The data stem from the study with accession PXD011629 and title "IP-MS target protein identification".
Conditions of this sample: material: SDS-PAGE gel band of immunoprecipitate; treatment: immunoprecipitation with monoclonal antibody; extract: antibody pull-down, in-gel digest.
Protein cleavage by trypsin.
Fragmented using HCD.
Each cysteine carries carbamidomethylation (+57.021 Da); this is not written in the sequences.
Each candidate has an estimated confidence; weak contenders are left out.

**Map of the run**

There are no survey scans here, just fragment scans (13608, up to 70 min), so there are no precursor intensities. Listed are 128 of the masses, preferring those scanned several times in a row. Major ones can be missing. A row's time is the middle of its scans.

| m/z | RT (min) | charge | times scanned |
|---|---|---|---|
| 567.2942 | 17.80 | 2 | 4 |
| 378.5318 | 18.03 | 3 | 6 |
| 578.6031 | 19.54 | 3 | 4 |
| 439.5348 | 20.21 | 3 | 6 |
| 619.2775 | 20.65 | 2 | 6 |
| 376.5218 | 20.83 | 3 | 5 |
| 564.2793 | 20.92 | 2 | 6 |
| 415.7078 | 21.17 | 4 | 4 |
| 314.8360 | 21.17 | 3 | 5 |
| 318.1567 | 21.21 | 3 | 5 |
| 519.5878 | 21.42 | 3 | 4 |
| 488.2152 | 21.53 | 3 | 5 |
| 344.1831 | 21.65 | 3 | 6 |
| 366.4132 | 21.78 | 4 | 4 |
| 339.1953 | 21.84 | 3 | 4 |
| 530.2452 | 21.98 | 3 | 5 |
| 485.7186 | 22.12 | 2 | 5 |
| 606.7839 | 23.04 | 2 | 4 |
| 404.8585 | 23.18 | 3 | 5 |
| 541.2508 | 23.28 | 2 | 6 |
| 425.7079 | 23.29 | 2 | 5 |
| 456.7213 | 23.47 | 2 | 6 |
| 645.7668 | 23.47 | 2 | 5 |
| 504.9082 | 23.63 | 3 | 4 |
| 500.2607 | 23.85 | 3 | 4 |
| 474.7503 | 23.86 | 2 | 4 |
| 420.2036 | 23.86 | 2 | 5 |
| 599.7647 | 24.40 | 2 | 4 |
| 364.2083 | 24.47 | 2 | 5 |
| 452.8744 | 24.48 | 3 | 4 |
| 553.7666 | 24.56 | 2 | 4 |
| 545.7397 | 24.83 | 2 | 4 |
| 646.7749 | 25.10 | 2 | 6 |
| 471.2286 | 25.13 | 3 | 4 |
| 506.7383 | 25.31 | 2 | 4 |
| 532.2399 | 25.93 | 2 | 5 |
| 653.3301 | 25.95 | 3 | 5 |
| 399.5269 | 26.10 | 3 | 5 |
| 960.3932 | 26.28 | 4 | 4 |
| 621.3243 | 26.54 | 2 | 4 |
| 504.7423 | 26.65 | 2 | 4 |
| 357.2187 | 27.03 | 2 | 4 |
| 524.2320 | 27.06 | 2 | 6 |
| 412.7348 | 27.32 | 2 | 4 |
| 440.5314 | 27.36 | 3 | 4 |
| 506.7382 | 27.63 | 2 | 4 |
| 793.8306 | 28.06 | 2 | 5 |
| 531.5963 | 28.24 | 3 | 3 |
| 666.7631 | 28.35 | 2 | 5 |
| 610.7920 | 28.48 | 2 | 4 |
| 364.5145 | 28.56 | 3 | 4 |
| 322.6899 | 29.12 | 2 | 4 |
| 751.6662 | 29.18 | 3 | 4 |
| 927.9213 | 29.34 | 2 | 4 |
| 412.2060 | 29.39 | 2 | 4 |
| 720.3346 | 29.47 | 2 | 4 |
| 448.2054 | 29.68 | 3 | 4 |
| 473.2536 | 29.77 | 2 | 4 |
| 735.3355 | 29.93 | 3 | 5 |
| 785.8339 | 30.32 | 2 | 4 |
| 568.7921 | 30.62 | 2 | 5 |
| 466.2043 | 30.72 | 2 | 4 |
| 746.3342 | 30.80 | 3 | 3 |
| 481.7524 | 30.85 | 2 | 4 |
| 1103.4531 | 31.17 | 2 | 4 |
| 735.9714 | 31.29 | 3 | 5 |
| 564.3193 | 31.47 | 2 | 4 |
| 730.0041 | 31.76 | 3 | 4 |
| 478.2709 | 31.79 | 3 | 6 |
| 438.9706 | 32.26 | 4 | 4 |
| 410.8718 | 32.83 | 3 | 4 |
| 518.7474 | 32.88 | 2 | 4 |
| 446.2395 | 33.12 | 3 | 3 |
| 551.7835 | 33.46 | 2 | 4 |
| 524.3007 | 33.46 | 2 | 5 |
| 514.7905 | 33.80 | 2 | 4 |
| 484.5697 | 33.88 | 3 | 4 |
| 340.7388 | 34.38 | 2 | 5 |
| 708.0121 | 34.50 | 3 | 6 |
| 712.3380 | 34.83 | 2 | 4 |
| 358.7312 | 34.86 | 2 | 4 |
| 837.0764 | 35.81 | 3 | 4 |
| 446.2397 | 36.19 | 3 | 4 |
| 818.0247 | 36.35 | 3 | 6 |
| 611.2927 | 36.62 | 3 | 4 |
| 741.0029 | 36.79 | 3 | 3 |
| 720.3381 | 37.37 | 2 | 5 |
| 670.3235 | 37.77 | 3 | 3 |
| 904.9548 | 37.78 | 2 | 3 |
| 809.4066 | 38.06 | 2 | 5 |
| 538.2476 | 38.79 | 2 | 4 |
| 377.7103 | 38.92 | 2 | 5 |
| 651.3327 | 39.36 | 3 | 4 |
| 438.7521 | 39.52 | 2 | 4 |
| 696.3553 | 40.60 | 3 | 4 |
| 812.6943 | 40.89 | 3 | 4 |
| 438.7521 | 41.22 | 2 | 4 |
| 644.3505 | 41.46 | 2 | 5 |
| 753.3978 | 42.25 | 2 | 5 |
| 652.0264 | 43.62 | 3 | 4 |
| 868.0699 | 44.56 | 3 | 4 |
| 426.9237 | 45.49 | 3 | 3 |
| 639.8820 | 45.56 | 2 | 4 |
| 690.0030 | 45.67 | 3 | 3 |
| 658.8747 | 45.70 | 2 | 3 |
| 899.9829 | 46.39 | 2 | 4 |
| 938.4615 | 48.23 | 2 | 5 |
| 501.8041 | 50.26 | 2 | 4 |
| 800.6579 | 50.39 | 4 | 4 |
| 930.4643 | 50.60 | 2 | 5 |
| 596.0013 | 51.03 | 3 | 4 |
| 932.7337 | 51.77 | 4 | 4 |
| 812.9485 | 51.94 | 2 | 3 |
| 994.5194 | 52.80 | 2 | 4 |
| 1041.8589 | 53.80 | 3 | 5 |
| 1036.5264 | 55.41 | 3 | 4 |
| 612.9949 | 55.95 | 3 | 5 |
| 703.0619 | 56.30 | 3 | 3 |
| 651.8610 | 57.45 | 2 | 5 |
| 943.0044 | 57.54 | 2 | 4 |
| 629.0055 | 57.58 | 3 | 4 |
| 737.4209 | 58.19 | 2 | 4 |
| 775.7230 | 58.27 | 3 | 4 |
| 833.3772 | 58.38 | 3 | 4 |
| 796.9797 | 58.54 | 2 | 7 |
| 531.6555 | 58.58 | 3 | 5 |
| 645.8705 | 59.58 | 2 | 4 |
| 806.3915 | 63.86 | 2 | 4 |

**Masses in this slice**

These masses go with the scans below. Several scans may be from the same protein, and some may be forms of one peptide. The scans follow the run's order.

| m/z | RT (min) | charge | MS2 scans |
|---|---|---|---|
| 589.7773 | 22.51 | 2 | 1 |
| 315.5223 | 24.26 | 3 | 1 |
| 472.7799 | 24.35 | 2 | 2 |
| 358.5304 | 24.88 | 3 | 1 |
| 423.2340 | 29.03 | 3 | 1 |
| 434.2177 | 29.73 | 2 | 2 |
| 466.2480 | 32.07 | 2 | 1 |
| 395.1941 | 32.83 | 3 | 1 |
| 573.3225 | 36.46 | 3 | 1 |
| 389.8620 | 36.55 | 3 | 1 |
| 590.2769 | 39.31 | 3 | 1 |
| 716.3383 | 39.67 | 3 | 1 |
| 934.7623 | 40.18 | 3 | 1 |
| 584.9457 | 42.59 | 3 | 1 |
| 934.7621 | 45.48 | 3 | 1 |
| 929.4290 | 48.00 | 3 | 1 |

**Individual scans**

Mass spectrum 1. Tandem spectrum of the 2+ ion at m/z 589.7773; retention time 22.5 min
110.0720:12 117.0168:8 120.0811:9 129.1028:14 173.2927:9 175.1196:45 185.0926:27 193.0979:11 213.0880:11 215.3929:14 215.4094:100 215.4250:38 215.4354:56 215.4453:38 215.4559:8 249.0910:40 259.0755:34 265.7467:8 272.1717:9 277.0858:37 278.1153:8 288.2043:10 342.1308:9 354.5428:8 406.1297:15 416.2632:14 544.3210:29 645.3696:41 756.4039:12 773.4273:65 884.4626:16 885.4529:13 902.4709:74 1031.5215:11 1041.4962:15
Ion assignments: y1 +R 175.12, y2 +L 288.20, y6 773.43, y7 +E 902.47, y8 +E 1031.52, b2 +M[Oxidation]E 277.09, b3 +E 406.13, y6-17 756.40, y7-18 884.46, y7-17 885.45, b2-64 213.09, b2-18 259.08, b3-64 342.13, a2 249.09
Putative peptide: M[Oxidation]EEEAERLR
Probability: 0.99
Source protein: RNA-binding motif protein 25b (rbm25b, A8DZA0, Danio rerio)

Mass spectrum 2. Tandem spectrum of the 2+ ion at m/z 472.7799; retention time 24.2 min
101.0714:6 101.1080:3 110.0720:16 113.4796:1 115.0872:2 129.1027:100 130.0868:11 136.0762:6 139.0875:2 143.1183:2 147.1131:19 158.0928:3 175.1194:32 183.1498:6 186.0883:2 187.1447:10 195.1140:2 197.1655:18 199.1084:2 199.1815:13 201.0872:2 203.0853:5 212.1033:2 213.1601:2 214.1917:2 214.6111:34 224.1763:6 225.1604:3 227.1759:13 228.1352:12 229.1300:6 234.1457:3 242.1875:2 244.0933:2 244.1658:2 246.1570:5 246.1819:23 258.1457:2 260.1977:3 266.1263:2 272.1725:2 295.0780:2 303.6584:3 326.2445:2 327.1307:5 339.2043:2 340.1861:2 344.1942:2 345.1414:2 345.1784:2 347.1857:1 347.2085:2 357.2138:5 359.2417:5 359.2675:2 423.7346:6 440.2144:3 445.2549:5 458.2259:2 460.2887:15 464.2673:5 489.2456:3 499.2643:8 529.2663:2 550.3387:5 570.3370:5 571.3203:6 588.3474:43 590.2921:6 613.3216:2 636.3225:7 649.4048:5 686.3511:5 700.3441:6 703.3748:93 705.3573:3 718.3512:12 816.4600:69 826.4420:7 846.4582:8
Ion assignments: y1 +R 175.12, y2 +A 246.16, y3 +I 359.24, y4 +T 460.29, y5 +Q 588.35, y6 +D 703.37, y7 +L 816.46, b2 +KL 242.19, b3 +D 357.21, y1-17 158.09, y2-17 229.13, y5-18 570.34, y5-17 571.32, y6-17 686.35, b2-18 224.18, b2-17 225.16, b3-18 339.20, b3-17 340.19, a1 101.11, a2 214.19, precursor-17(2+) 464.27, int DQ 244.09, int DQT-18 327.13, int DQT 345.14, int LDQT 458.23, Imm-Q 101.07
Putative peptide: KLDQTIAR
Probability: 0.99
Source protein: SWI/SNF-related matrix-associated actin-dependent regulator of chromatin subfamily D member 2 (SMARCD2, Q92925, Homo sapiens)

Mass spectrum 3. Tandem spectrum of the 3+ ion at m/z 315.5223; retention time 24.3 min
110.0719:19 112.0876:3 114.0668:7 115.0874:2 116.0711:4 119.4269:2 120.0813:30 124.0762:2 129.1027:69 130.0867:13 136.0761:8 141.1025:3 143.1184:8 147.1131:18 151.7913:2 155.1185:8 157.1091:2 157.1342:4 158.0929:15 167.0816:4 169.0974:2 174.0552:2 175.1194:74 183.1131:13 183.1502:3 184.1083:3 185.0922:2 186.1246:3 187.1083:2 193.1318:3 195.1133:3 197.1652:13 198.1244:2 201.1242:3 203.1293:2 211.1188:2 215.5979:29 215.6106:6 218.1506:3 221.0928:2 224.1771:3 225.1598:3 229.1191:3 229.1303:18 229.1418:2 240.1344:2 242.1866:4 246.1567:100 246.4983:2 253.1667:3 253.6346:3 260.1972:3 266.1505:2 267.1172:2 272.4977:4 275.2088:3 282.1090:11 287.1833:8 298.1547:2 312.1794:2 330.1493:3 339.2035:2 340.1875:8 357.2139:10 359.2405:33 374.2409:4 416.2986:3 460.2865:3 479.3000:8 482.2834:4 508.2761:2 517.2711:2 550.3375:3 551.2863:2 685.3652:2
The same neutral mass as scan 2, in a different charge state and at about the same time. Recurring here: that scan's b2, b3, y1, y2, y3 and y4.
Ion assignments: y1 +R 175.12, y2 +A 246.16, y3 +I 359.24, y4 +T 460.29, b2 +KL 242.19, b3 +D 357.21, y1-18 157.11, y1-17 158.09, y2-17 229.13, y6-18 685.37, b2-18 224.18, b2-17 225.16, b3-18 339.20, b3-17 340.19, int LD-28 201.12, int LD 229.12, Imm-R-17 112.09
Putative peptide: KLDQTIAR
Probability: 0.99
Source protein: SWI/SNF-related matrix-associated actin-dependent regulator of chromatin subfamily D member 2 (SMARCD2, Q92925, Homo sapiens)

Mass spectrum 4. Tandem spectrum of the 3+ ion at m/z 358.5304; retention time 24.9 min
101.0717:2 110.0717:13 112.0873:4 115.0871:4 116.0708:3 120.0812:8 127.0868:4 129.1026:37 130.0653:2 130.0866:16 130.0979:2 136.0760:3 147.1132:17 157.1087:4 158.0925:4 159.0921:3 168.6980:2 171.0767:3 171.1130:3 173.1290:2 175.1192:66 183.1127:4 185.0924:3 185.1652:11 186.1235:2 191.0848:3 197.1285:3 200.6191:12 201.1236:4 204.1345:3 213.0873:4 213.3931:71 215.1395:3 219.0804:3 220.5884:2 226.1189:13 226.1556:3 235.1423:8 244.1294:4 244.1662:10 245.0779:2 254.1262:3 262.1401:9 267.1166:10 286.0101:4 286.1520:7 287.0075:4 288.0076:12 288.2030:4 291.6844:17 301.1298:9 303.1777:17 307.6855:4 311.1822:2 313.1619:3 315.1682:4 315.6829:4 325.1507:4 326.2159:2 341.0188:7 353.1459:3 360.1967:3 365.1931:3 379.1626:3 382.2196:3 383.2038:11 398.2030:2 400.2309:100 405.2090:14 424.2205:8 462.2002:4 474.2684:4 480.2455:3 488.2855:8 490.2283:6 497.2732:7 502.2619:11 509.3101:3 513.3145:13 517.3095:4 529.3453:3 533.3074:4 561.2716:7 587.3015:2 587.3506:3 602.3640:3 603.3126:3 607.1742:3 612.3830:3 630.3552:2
Ion assignments: y1 +R 175.12, y2 +Q 303.18, y3 +P 400.23, y3(2+) 200.62, y4 +L 513.31, y5 +V 612.38, b2 +M[Oxidation]A 219.08, b4 +DK 462.20, b5 +V 561.27, y1-18 157.11, y1-17 158.09, y2-17 286.15, y3-18 382.22, y3-17 383.20, b4-64 398.20, b5-64 497.27, a2 191.08, int ADK 315.17, Imm-Q 101.07, Imm-R-17 112.09
Putative peptide: M[Oxidation]ADKVLPQR
Probability: 0.99
Source protein: SWI/SNF-related matrix-associated actin-dependent regulator of chromatin subfamily D member 2 (SMARCD2, Q92925, Homo sapiens)

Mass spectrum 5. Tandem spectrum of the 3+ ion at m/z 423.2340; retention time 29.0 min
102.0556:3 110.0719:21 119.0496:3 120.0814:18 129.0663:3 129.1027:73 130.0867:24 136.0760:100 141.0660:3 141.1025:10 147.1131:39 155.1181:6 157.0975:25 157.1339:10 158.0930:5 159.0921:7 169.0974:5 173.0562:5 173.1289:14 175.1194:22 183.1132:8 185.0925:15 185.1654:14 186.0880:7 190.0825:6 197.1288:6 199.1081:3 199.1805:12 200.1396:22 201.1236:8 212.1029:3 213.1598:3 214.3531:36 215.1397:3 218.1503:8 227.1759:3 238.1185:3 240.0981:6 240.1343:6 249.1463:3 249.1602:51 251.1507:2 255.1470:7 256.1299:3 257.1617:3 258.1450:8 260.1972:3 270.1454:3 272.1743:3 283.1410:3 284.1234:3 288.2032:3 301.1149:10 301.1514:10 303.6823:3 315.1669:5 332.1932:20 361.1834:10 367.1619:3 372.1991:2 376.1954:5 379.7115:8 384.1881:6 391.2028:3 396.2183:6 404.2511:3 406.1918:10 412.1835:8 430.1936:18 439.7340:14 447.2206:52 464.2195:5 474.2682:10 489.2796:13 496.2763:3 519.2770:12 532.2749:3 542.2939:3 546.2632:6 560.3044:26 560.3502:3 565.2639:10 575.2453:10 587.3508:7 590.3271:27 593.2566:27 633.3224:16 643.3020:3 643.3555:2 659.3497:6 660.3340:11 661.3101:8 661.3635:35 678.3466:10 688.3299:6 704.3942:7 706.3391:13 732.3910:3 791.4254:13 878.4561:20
Ion assignments: y1 +K 147.11, y2 +A 218.15, y4 +SV 404.25, y5 +D 519.28, y7 +GK 704.39, y8 +S 791.43, y8(2+) 396.22, y9 +S 878.46, y9(2+) 439.73, y10(2+) +L 496.28, y1-18 129.10, y1-17 130.09, y2-18 200.14, y2-17 201.12, b7-17 732.39, a2 249.16, int SVA-18 240.13, int SVA 258.15, int GKD 301.15, Imm-Y 136.08
Putative peptide: YILSSGKDSVAK
Probability: 0.99
Source protein: Cleavage stimulation factor subunit 1 (CSTF1, Q05048, Homo sapiens)

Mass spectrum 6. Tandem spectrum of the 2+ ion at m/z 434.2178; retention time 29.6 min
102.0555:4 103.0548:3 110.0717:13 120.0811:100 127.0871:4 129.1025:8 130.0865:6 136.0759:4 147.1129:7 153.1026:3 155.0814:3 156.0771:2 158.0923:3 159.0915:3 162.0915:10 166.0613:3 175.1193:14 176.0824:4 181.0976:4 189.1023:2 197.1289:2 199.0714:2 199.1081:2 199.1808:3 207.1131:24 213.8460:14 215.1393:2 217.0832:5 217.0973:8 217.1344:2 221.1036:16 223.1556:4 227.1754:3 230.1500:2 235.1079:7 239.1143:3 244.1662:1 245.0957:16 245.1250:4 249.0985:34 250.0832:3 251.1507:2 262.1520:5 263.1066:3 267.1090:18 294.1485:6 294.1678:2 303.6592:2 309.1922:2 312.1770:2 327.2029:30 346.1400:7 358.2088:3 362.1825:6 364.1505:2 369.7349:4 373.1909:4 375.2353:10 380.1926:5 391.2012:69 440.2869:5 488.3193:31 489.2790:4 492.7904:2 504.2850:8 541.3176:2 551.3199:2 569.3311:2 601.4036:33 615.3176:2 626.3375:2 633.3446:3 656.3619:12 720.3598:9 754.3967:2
Ion assignments: y1 +K 147.11, y2 +M[Oxidation] 294.15, y3 +P 391.20, y4 +I 504.29, y6 +SE 720.36, b2 +FS 235.11, b3 +E 364.15, y1-18 129.10, y1-17 130.09, y2-64 230.15, y3-64 327.20, y3-18 373.19, y4-64 440.29, y5-64 569.33, y5-18 615.32, y6-64 656.36, b2-18 217.10, b3-18 346.14, a2 207.11, Imm-E 102.06, Imm-F 120.08
Putative peptide: FSEIPM[Oxidation]K
Probability: 0.99
Source protein: SWI/SNF-related matrix-associated actin-dependent regulator of chromatin subfamily D member 2 (SMARCD2, Q92925, Homo sapiens)

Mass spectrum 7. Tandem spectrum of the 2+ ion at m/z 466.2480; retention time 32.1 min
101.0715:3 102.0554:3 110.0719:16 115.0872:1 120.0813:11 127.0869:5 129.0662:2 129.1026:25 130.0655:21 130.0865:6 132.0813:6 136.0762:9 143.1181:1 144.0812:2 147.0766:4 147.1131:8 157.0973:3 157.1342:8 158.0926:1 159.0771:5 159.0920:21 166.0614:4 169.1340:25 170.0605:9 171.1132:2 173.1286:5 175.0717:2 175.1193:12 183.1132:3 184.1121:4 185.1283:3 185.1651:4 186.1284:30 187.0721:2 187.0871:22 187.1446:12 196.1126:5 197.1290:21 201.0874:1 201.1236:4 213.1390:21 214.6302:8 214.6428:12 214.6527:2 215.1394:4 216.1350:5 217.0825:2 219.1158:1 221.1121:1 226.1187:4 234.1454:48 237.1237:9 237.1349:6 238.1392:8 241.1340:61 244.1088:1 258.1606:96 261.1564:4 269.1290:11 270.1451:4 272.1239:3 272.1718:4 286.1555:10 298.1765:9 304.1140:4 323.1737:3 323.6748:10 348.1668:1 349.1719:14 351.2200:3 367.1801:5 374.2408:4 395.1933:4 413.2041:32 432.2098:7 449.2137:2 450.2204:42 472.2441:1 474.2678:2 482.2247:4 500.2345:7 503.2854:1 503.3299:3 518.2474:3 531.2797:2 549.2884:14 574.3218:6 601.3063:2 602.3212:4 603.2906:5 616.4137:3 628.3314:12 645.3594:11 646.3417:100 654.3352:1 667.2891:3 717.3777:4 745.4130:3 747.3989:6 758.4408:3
Ion assignments: y1 +K 147.11, y2 +S 234.15, y3 +D 349.17, y4 +T 450.22, y5 +V 549.29, y6 +P 646.34, y6(2+) 323.67, y7 +V 745.41, b2 +WV 286.16, y1-18 129.10, y1-17 130.09, y2-18 216.14, y4-18 432.21, y5-18 531.28, y6-18 628.33, a2 258.16, int PVT 298.18, int TDS 304.11, int PVTD 413.20, int PVTDS 500.23, Imm-W 159.09
Putative peptide: WVPVTDSK
Probability: 0.99
Source protein: B-cell CLL/lymphoma 7 protein family member B (BCL7B, Q9BQE9, Homo sapiens)

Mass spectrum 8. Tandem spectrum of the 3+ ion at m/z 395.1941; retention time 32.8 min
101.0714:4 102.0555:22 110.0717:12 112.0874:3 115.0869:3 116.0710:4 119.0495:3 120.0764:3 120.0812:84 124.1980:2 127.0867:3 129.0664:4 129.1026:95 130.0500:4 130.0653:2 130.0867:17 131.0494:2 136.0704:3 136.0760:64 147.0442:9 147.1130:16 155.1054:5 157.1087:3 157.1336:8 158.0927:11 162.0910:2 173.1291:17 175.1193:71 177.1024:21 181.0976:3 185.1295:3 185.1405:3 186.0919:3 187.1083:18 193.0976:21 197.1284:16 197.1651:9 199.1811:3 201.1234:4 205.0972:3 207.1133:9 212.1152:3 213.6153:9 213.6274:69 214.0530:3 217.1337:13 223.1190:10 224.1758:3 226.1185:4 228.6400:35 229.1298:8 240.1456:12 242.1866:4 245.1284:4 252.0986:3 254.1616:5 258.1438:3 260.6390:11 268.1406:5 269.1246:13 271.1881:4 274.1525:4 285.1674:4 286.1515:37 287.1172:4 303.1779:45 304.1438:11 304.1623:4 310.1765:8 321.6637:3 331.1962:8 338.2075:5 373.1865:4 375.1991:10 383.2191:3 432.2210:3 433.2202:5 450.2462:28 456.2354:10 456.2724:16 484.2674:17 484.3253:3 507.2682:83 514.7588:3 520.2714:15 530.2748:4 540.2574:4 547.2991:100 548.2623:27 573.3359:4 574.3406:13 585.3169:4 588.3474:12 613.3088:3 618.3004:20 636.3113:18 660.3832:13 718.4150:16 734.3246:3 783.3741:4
Ion assignments: y1 +R 175.12, y2 +Q 303.18, y3 +F 450.25, y4 +G 507.27, y5 +E 636.31, y6 +F 783.37, b2 +M[Oxidation]R 304.14, b4 +PF 548.26, b6 +EG 734.32, y1-18 157.11, y1-17 158.09, y2-18 285.17, y2-17 286.15, y3-17 433.22, y5-18 618.30, b2-64 240.15, b2-17 287.12, b4-64 484.27, b5-64 613.31, a4 520.27, int RPFE 530.27, Imm-Q 101.07, Imm-E 102.06, Imm-R-17 112.09, Imm-F 120.08
Putative peptide: M[Oxidation]RPFEGFQR
Probability: 0.99
Source protein: Heterogeneous nuclear ribonucleoprotein U-like protein 1 (HNRNPUL1, Q9BUJ2, Homo sapiens)

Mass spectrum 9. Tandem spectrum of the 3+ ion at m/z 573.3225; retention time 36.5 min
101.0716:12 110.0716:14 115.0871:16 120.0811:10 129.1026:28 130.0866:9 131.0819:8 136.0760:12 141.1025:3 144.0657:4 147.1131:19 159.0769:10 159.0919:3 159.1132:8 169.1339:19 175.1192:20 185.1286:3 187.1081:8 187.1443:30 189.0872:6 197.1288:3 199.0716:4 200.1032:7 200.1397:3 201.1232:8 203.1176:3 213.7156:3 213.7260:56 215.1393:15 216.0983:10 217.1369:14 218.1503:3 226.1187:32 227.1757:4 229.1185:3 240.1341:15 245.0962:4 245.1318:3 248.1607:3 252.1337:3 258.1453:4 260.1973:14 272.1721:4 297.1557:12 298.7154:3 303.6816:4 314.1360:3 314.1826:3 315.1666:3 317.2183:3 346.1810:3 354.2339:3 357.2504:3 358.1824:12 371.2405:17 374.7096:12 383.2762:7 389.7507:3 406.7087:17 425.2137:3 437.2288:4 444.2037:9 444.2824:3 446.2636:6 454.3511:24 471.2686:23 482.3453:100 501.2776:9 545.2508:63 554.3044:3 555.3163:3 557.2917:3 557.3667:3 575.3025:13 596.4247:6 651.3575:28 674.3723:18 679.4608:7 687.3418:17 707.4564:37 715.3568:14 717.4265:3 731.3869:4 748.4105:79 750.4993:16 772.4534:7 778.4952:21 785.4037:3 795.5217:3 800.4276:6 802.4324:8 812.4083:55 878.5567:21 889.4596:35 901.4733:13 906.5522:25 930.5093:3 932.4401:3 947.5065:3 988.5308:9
Ion assignments: y1 +R 175.12, y4 +PAQ 471.27, y6 +PM[Oxidation] 715.36, y6(2+) 358.18, y7 +P 812.41, y7(2+) 406.71, b3 +RLL 383.28, b4 +V 482.35, b6 +PQ 707.46, b6(2+) 354.23, b7 +A 778.50, b7(2+) 389.75, b8 +Q 906.55, y5-64 554.30, y6-64 651.36, y7-64 748.41, y7-64(2+) 374.71, y9-64 947.51, a4 454.35, a6 679.46, a7 750.50, a8 878.56, int PQA 297.16, int PQAQ 425.21, Imm-Q 101.07
Putative peptide: RLLVPQAQPPM[Oxidation]PAQR
Probability: 0.99
Source protein: SWI/SNF-related matrix-associated actin-dependent regulator of chromatin subfamily D member 2 (SMARCD2, Q92925, Homo sapiens)

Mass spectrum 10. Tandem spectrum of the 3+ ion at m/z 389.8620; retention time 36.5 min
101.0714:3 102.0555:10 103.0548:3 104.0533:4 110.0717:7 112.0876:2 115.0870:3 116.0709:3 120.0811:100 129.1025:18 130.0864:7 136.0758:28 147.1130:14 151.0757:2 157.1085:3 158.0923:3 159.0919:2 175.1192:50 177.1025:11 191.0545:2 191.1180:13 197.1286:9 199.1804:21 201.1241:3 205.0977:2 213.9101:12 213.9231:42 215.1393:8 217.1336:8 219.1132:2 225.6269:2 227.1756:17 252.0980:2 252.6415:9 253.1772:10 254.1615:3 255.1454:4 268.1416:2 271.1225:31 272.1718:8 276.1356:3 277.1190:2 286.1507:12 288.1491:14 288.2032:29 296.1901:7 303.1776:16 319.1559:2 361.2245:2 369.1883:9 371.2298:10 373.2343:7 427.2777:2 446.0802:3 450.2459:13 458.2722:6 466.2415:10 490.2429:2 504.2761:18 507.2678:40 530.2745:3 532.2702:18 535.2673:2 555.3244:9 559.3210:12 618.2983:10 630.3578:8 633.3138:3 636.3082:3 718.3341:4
Against scan 8, the neutral mass is about 16.00 Da lighter. The peaks in common include that scan's y1, y2, y3, y4 and y5. Moved by the same mass: that scan's b2 to 288.15, b4 to 532.27, b6 to 718.33.
Ion assignments: y1 +R 175.12, y2 +Q 303.18, y3 +F 450.25, y3(2+) 225.63, y4 +G 507.27, y5 +E 636.31, b2 +MR 288.15, b4 +PF 532.27, b6 +EG 718.33, y1-18 157.11, y1-17 158.09, y2-17 286.15, y4-17 490.24, y5-18 618.30, b2-17 271.12, a4 504.28, int GF-28 177.10, int GF 205.10, int RP 254.16, int FQ 276.14, int FE 277.12, int RPFE 530.27, Imm-Q 101.07, Imm-E 102.06, Imm-M 104.05, Imm-R-17 112.09, Imm-F 120.08
Putative peptide: MRPFEGFQR
Probability: 0.99
Source protein: Heterogeneous nuclear ribonucleoprotein U-like protein 1 (HNRNPUL1, Q9BUJ2, Homo sapiens)

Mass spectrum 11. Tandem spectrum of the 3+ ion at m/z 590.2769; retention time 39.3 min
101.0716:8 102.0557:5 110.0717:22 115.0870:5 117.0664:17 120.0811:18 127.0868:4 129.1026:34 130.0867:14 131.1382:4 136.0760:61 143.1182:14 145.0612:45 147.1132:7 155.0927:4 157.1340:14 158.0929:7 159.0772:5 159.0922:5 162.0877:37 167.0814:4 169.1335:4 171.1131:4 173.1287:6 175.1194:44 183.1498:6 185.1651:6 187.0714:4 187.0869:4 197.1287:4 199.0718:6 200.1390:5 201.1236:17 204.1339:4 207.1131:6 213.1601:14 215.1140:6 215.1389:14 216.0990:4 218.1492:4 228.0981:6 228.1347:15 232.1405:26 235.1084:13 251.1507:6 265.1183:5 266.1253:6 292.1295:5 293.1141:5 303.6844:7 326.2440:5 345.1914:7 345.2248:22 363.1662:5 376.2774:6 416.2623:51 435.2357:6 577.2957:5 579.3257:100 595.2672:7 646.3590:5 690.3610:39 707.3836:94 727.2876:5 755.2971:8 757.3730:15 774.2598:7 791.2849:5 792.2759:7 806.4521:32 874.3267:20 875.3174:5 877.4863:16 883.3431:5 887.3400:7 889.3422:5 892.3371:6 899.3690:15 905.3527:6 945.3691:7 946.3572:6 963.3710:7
Ion assignments: y1 +R 175.12, y2 +G 232.14, y3 +I 345.22, y4 +A 416.26, y5 +Y 579.33, y6 +Q 707.38, y7 +V 806.45, y8 +A 877.49, b2 +LG 171.11, b7 791.28, b8 +T 892.34, b9 +A 963.37, y1-17 158.09, y2-17 215.11, y6-17 690.36, b7-64 727.29, b7-17 774.26, b8-18 874.33, b8-17 875.32, b9-64 899.37, b9-18 945.37, a2 143.12, int VQ-28 200.14, int YA-28 207.11, int VQ 228.13, int YA 235.11, int QY 292.13, int QYA 363.17, Imm-Q 101.07, Imm-E 102.06, Imm-Y 136.08
Putative peptide: LGM[Oxidation]ENDDTAVQYAIGR
Probability: 0.99
Source protein: Cleavage stimulation factor subunit 1 (CSTF1, Q05048, Homo sapiens)

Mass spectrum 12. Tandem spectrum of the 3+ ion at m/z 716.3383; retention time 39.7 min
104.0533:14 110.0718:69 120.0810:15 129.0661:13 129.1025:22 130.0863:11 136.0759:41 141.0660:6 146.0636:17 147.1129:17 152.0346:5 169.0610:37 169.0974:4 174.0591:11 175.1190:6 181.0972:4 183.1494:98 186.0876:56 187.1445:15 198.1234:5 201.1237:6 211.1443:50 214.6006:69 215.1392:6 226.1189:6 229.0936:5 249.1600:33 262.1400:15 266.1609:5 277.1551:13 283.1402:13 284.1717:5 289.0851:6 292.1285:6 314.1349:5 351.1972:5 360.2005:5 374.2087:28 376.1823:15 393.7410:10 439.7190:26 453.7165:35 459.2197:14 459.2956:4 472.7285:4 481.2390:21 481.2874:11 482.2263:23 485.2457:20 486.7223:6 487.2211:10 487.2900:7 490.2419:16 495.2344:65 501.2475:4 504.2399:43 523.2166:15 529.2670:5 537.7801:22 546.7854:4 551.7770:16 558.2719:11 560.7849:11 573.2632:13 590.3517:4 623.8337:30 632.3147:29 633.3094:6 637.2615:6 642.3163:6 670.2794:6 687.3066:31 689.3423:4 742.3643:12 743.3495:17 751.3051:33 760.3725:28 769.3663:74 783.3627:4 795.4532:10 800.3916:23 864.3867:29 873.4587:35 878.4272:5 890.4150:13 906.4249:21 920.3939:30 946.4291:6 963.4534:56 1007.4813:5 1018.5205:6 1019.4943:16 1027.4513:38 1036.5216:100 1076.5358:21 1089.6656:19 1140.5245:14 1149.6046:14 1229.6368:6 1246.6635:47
Ion assignments: y1 +K 147.11, y2 +D 262.14, y3 +N 376.18, y4 +M[Oxidation] 523.22, y5 +N 637.26, y6 +N 751.31, y7 +I 864.39, y8 +Y 1027.45, b1 +[Acetyl]-M 174.06, b2 +D 289.09, b4 +IR 558.27, b6 +PN 769.37, b7 +H 906.42, b7(2+) 453.72, b8 +T 1007.48, b8(2+) 504.24, b9(2+) +I 560.78, b10(2+) +Y 642.32, y1-18 129.10, y1-17 130.09, y4-64 459.22, y5-64 573.26, y6-64 687.31, y7-64 800.39, y8-64 963.45, y9-64 1076.54, b8-18(2+) 495.23, b9-18(2+) 551.78, b10-18(2+) 633.31, a1 146.06, a7 878.43, int IRPN 481.29, Imm-M 104.05, Imm-H 110.07, Imm-Y 136.08
Putative peptide: [Acetyl]-MDIRPNHTIYINNM[Oxidation]NDK
Probability: 0.99
Source protein: U2 small nuclear ribonucleoprotein B'' (SNRPB2, P08579, Homo sapiens)

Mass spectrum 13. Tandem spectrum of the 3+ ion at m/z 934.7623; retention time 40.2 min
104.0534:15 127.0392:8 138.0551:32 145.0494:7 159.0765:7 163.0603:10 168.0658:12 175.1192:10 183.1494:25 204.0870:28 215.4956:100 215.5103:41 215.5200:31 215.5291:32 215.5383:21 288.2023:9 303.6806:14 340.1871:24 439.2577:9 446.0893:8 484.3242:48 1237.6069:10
Ion assignments: y1 +R 175.12, y2 +I 288.20, y4 +PV 484.32, y10 1237.61, b2 +SA 159.08, Imm-M 104.05
Putative peptide: SAMPIEVM[Oxidation]M[Oxidation]NETAQQNMENHPVIR
Probability: 0.25
Competing matches: SAM[Oxidation]PIEVM[Oxidation]MNETAQQNMENHPVIR (prob. 0.10); SAM[Oxidation]PIEVMM[Oxidation]NETAQQNMENHPVIR (prob. 0.10); SAMPIEVM[Oxidation]MNETAQQNM[Oxidation]ENHPVIR (prob. 0.05); none of these (prob. 0.50)
Too few site-determining ions to place the modification firmly.
Source protein: Cleavage stimulation factor subunit 1 (CSTF1, Q05048, Homo sapiens), if the peptide is right

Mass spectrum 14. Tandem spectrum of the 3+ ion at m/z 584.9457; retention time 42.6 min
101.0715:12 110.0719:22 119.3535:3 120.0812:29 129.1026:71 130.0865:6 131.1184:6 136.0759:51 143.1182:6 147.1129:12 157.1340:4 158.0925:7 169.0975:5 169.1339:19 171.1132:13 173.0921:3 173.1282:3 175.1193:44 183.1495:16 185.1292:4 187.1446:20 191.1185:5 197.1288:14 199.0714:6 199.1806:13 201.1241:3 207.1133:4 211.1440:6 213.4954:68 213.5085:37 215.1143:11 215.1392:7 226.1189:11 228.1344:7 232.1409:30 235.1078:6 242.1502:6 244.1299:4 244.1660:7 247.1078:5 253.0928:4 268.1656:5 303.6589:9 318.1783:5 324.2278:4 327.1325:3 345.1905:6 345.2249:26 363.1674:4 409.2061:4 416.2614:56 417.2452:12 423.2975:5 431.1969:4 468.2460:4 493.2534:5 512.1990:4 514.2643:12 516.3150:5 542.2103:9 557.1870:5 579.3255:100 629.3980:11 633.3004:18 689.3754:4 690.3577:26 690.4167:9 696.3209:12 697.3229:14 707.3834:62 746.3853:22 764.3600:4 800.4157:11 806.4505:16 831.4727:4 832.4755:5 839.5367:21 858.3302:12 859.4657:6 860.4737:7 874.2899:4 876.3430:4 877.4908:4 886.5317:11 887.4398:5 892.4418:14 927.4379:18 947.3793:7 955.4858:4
Relative to scan 11, the neutral mass is about 15.99 Da lighter. Shared peaks include scan 11's y1, y2, y3, y4, y5, y6, y7 and y8. Shifted by that mass: scan 11's b8 to 876.34, b9 to 947.38.
Ion assignments: y1 +R 175.12, y2 +G 232.14, y3 +I 345.22, y4 +A 416.26, y5 +Y 579.33, y6 +Q 707.38, y7 +V 806.45, y8 +A 877.49, b2 +LG 171.11, b4 +ME 431.20, b8 876.34, b9 +A 947.38, y1-17 158.09, y2-17 215.11, y6-17 690.36, b8-18 858.33, a2 143.12, int AIG 242.15, int QYA 363.17, Imm-Q 101.07, Imm-Y 136.08
Putative peptide: LGMENDDTAVQYAIGR
Probability: 0.99
Source protein: Cleavage stimulation factor subunit 1 (CSTF1, Q05048, Homo sapiens)
Further peaks fit a co-eluting peptide: FAREEIIPVAAEYDK (3+, m/z 584.31): y1 147.11, b5 633.30, y6 696.32, b6 746.39, b7 859.47, y8 892.44

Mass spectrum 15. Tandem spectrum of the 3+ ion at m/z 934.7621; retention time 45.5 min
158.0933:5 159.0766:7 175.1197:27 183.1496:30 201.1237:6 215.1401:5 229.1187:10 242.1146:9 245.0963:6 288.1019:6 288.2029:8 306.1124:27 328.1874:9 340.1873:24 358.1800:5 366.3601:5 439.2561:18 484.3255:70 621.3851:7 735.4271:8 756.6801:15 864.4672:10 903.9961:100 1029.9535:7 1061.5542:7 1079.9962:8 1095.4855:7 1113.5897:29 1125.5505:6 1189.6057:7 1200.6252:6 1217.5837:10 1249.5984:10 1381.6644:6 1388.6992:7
Ion assignments: y1 +R 175.12, y2 +I 288.20, y4 +PV 484.33, y5 +H 621.39, y6 +N 735.43, y7 +E 864.47, y9 +NM[Oxidation] 1125.55, y11 +QQ 1381.66, y17(2+) 1029.95, b2 +SA 159.08, b3 +M[Oxidation] 306.11, y1-17 158.09, y9-64 1061.55, y10-64 1189.61, y12-64 1388.70, b3-64 242.11, b3-18 288.10, int PIE 340.19, int M[Oxidation]PI 358.18, int PIEV 439.26
Putative peptide: SAM[Oxidation]PIEVMMNETAQQNM[Oxidation]ENHPVIR
Probability: 0.70
Competing matches: SAM[Oxidation]PLEVMMNETAQQNM[Oxidation]ENHPVIR (prob. 0.20); none of these (prob. 0.10)
The I/L forms fit the peaks equally well.
Source protein: Cleavage stimulation factor subunit 1 (CSTF1, Q05048, Homo sapiens)

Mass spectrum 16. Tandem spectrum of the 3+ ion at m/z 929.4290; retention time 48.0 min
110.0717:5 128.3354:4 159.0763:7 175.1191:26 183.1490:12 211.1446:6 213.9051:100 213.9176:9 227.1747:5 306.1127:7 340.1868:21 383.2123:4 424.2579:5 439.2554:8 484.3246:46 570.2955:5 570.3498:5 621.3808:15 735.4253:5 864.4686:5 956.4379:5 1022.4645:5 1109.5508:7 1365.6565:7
Ion assignments: y1 +R 175.12, y4 +PVI 484.32, y5 +H 621.38, y6 +N 735.43, y7 +E 864.47, y9 +NM 1109.55, y11 +QQ 1365.66, y16(2+) 956.44, b2 +SA 159.08, b3 +M[Oxidation] 306.11, int PI-28 183.15, int PI 211.14, int PIE 340.19, int PIEV 439.26, int PIEVM 570.30, Imm-H 110.07
Putative peptide: SAM[Oxidation]PIEVMMNETAQQNMENHPVIR
Probability: 0.60
Competing matches: SAM[Oxidation]PLEVMMNETAQQNMENHPVIR (prob. 0.15); SAMPIEVM[Oxidation]MNETAQQNMENHPVIR (prob. 0.10); none of these (prob. 0.15)
Source protein: Cleavage stimulation factor subunit 1 (CSTF1, Q05048, Homo sapiens)

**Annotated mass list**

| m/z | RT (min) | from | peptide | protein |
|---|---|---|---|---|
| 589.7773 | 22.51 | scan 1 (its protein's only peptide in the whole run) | M[Oxidation]EEEAERLR | rbm25b (rests on one peptide) |
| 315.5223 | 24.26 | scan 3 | KLDQTIAR | SMARCD2 |
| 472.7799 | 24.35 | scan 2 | KLDQTIAR | SMARCD2 |
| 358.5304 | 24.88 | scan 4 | M[Oxidation]ADKVLPQR | SMARCD2 |
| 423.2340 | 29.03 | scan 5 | YILSSGKDSVAK | CSTF1 |
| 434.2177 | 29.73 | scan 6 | FSEIPM[Oxidation]K | SMARCD2 |
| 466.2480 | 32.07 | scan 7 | WVPVTDSK | BCL7B |
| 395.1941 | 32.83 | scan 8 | M[Oxidation]RPFEGFQR | HNRNPUL1 |
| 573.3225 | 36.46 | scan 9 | RLLVPQAQPPM[Oxidation]PAQR | SMARCD2 |
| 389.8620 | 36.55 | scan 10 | MRPFEGFQR | HNRNPUL1 |
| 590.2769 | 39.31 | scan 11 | LGM[Oxidation]ENDDTAVQYAIGR | CSTF1 |
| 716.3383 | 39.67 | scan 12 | [Acetyl]-MDIRPNHTIYINNM[Oxidation]NDK | SNRPB2 |
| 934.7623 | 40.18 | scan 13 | SAMPIEVM[Oxidation]M[Oxidation]NETAQQNMENHPVIR (only a guess) | CSTF1, if the peptide is right |
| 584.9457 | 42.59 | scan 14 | LGMENDDTAVQYAIGR | CSTF1 |
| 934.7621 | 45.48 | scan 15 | SAM[Oxidation]PIEVMMNETAQQNM[Oxidation]ENHPVIR (I or L uncertain) | CSTF1 |
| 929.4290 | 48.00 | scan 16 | SAM[Oxidation]PIEVMMNETAQQNMENHPVIR (site uncertain) | CSTF1 |

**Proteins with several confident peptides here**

- Scans 2, 3, 4, 6 and 9: 4 peptides of SWI/SNF-related matrix-associated actin-dependent regulator of chromatin subfamily D member 2 (SMARCD2, Q92925, Homo sapiens). These scans cover residues 118-132, 140-148, 168-175 and 370-376 of its 531 residues.
- Scans 5, 11, 14, 15 and 16: 3 peptides of Cleavage stimulation factor subunit 1 (CSTF1, Q05048, Homo sapiens). These scans cover residues 56-71, 144-167 and 320-331 of its 431 residues. Scan 13 may belong here too.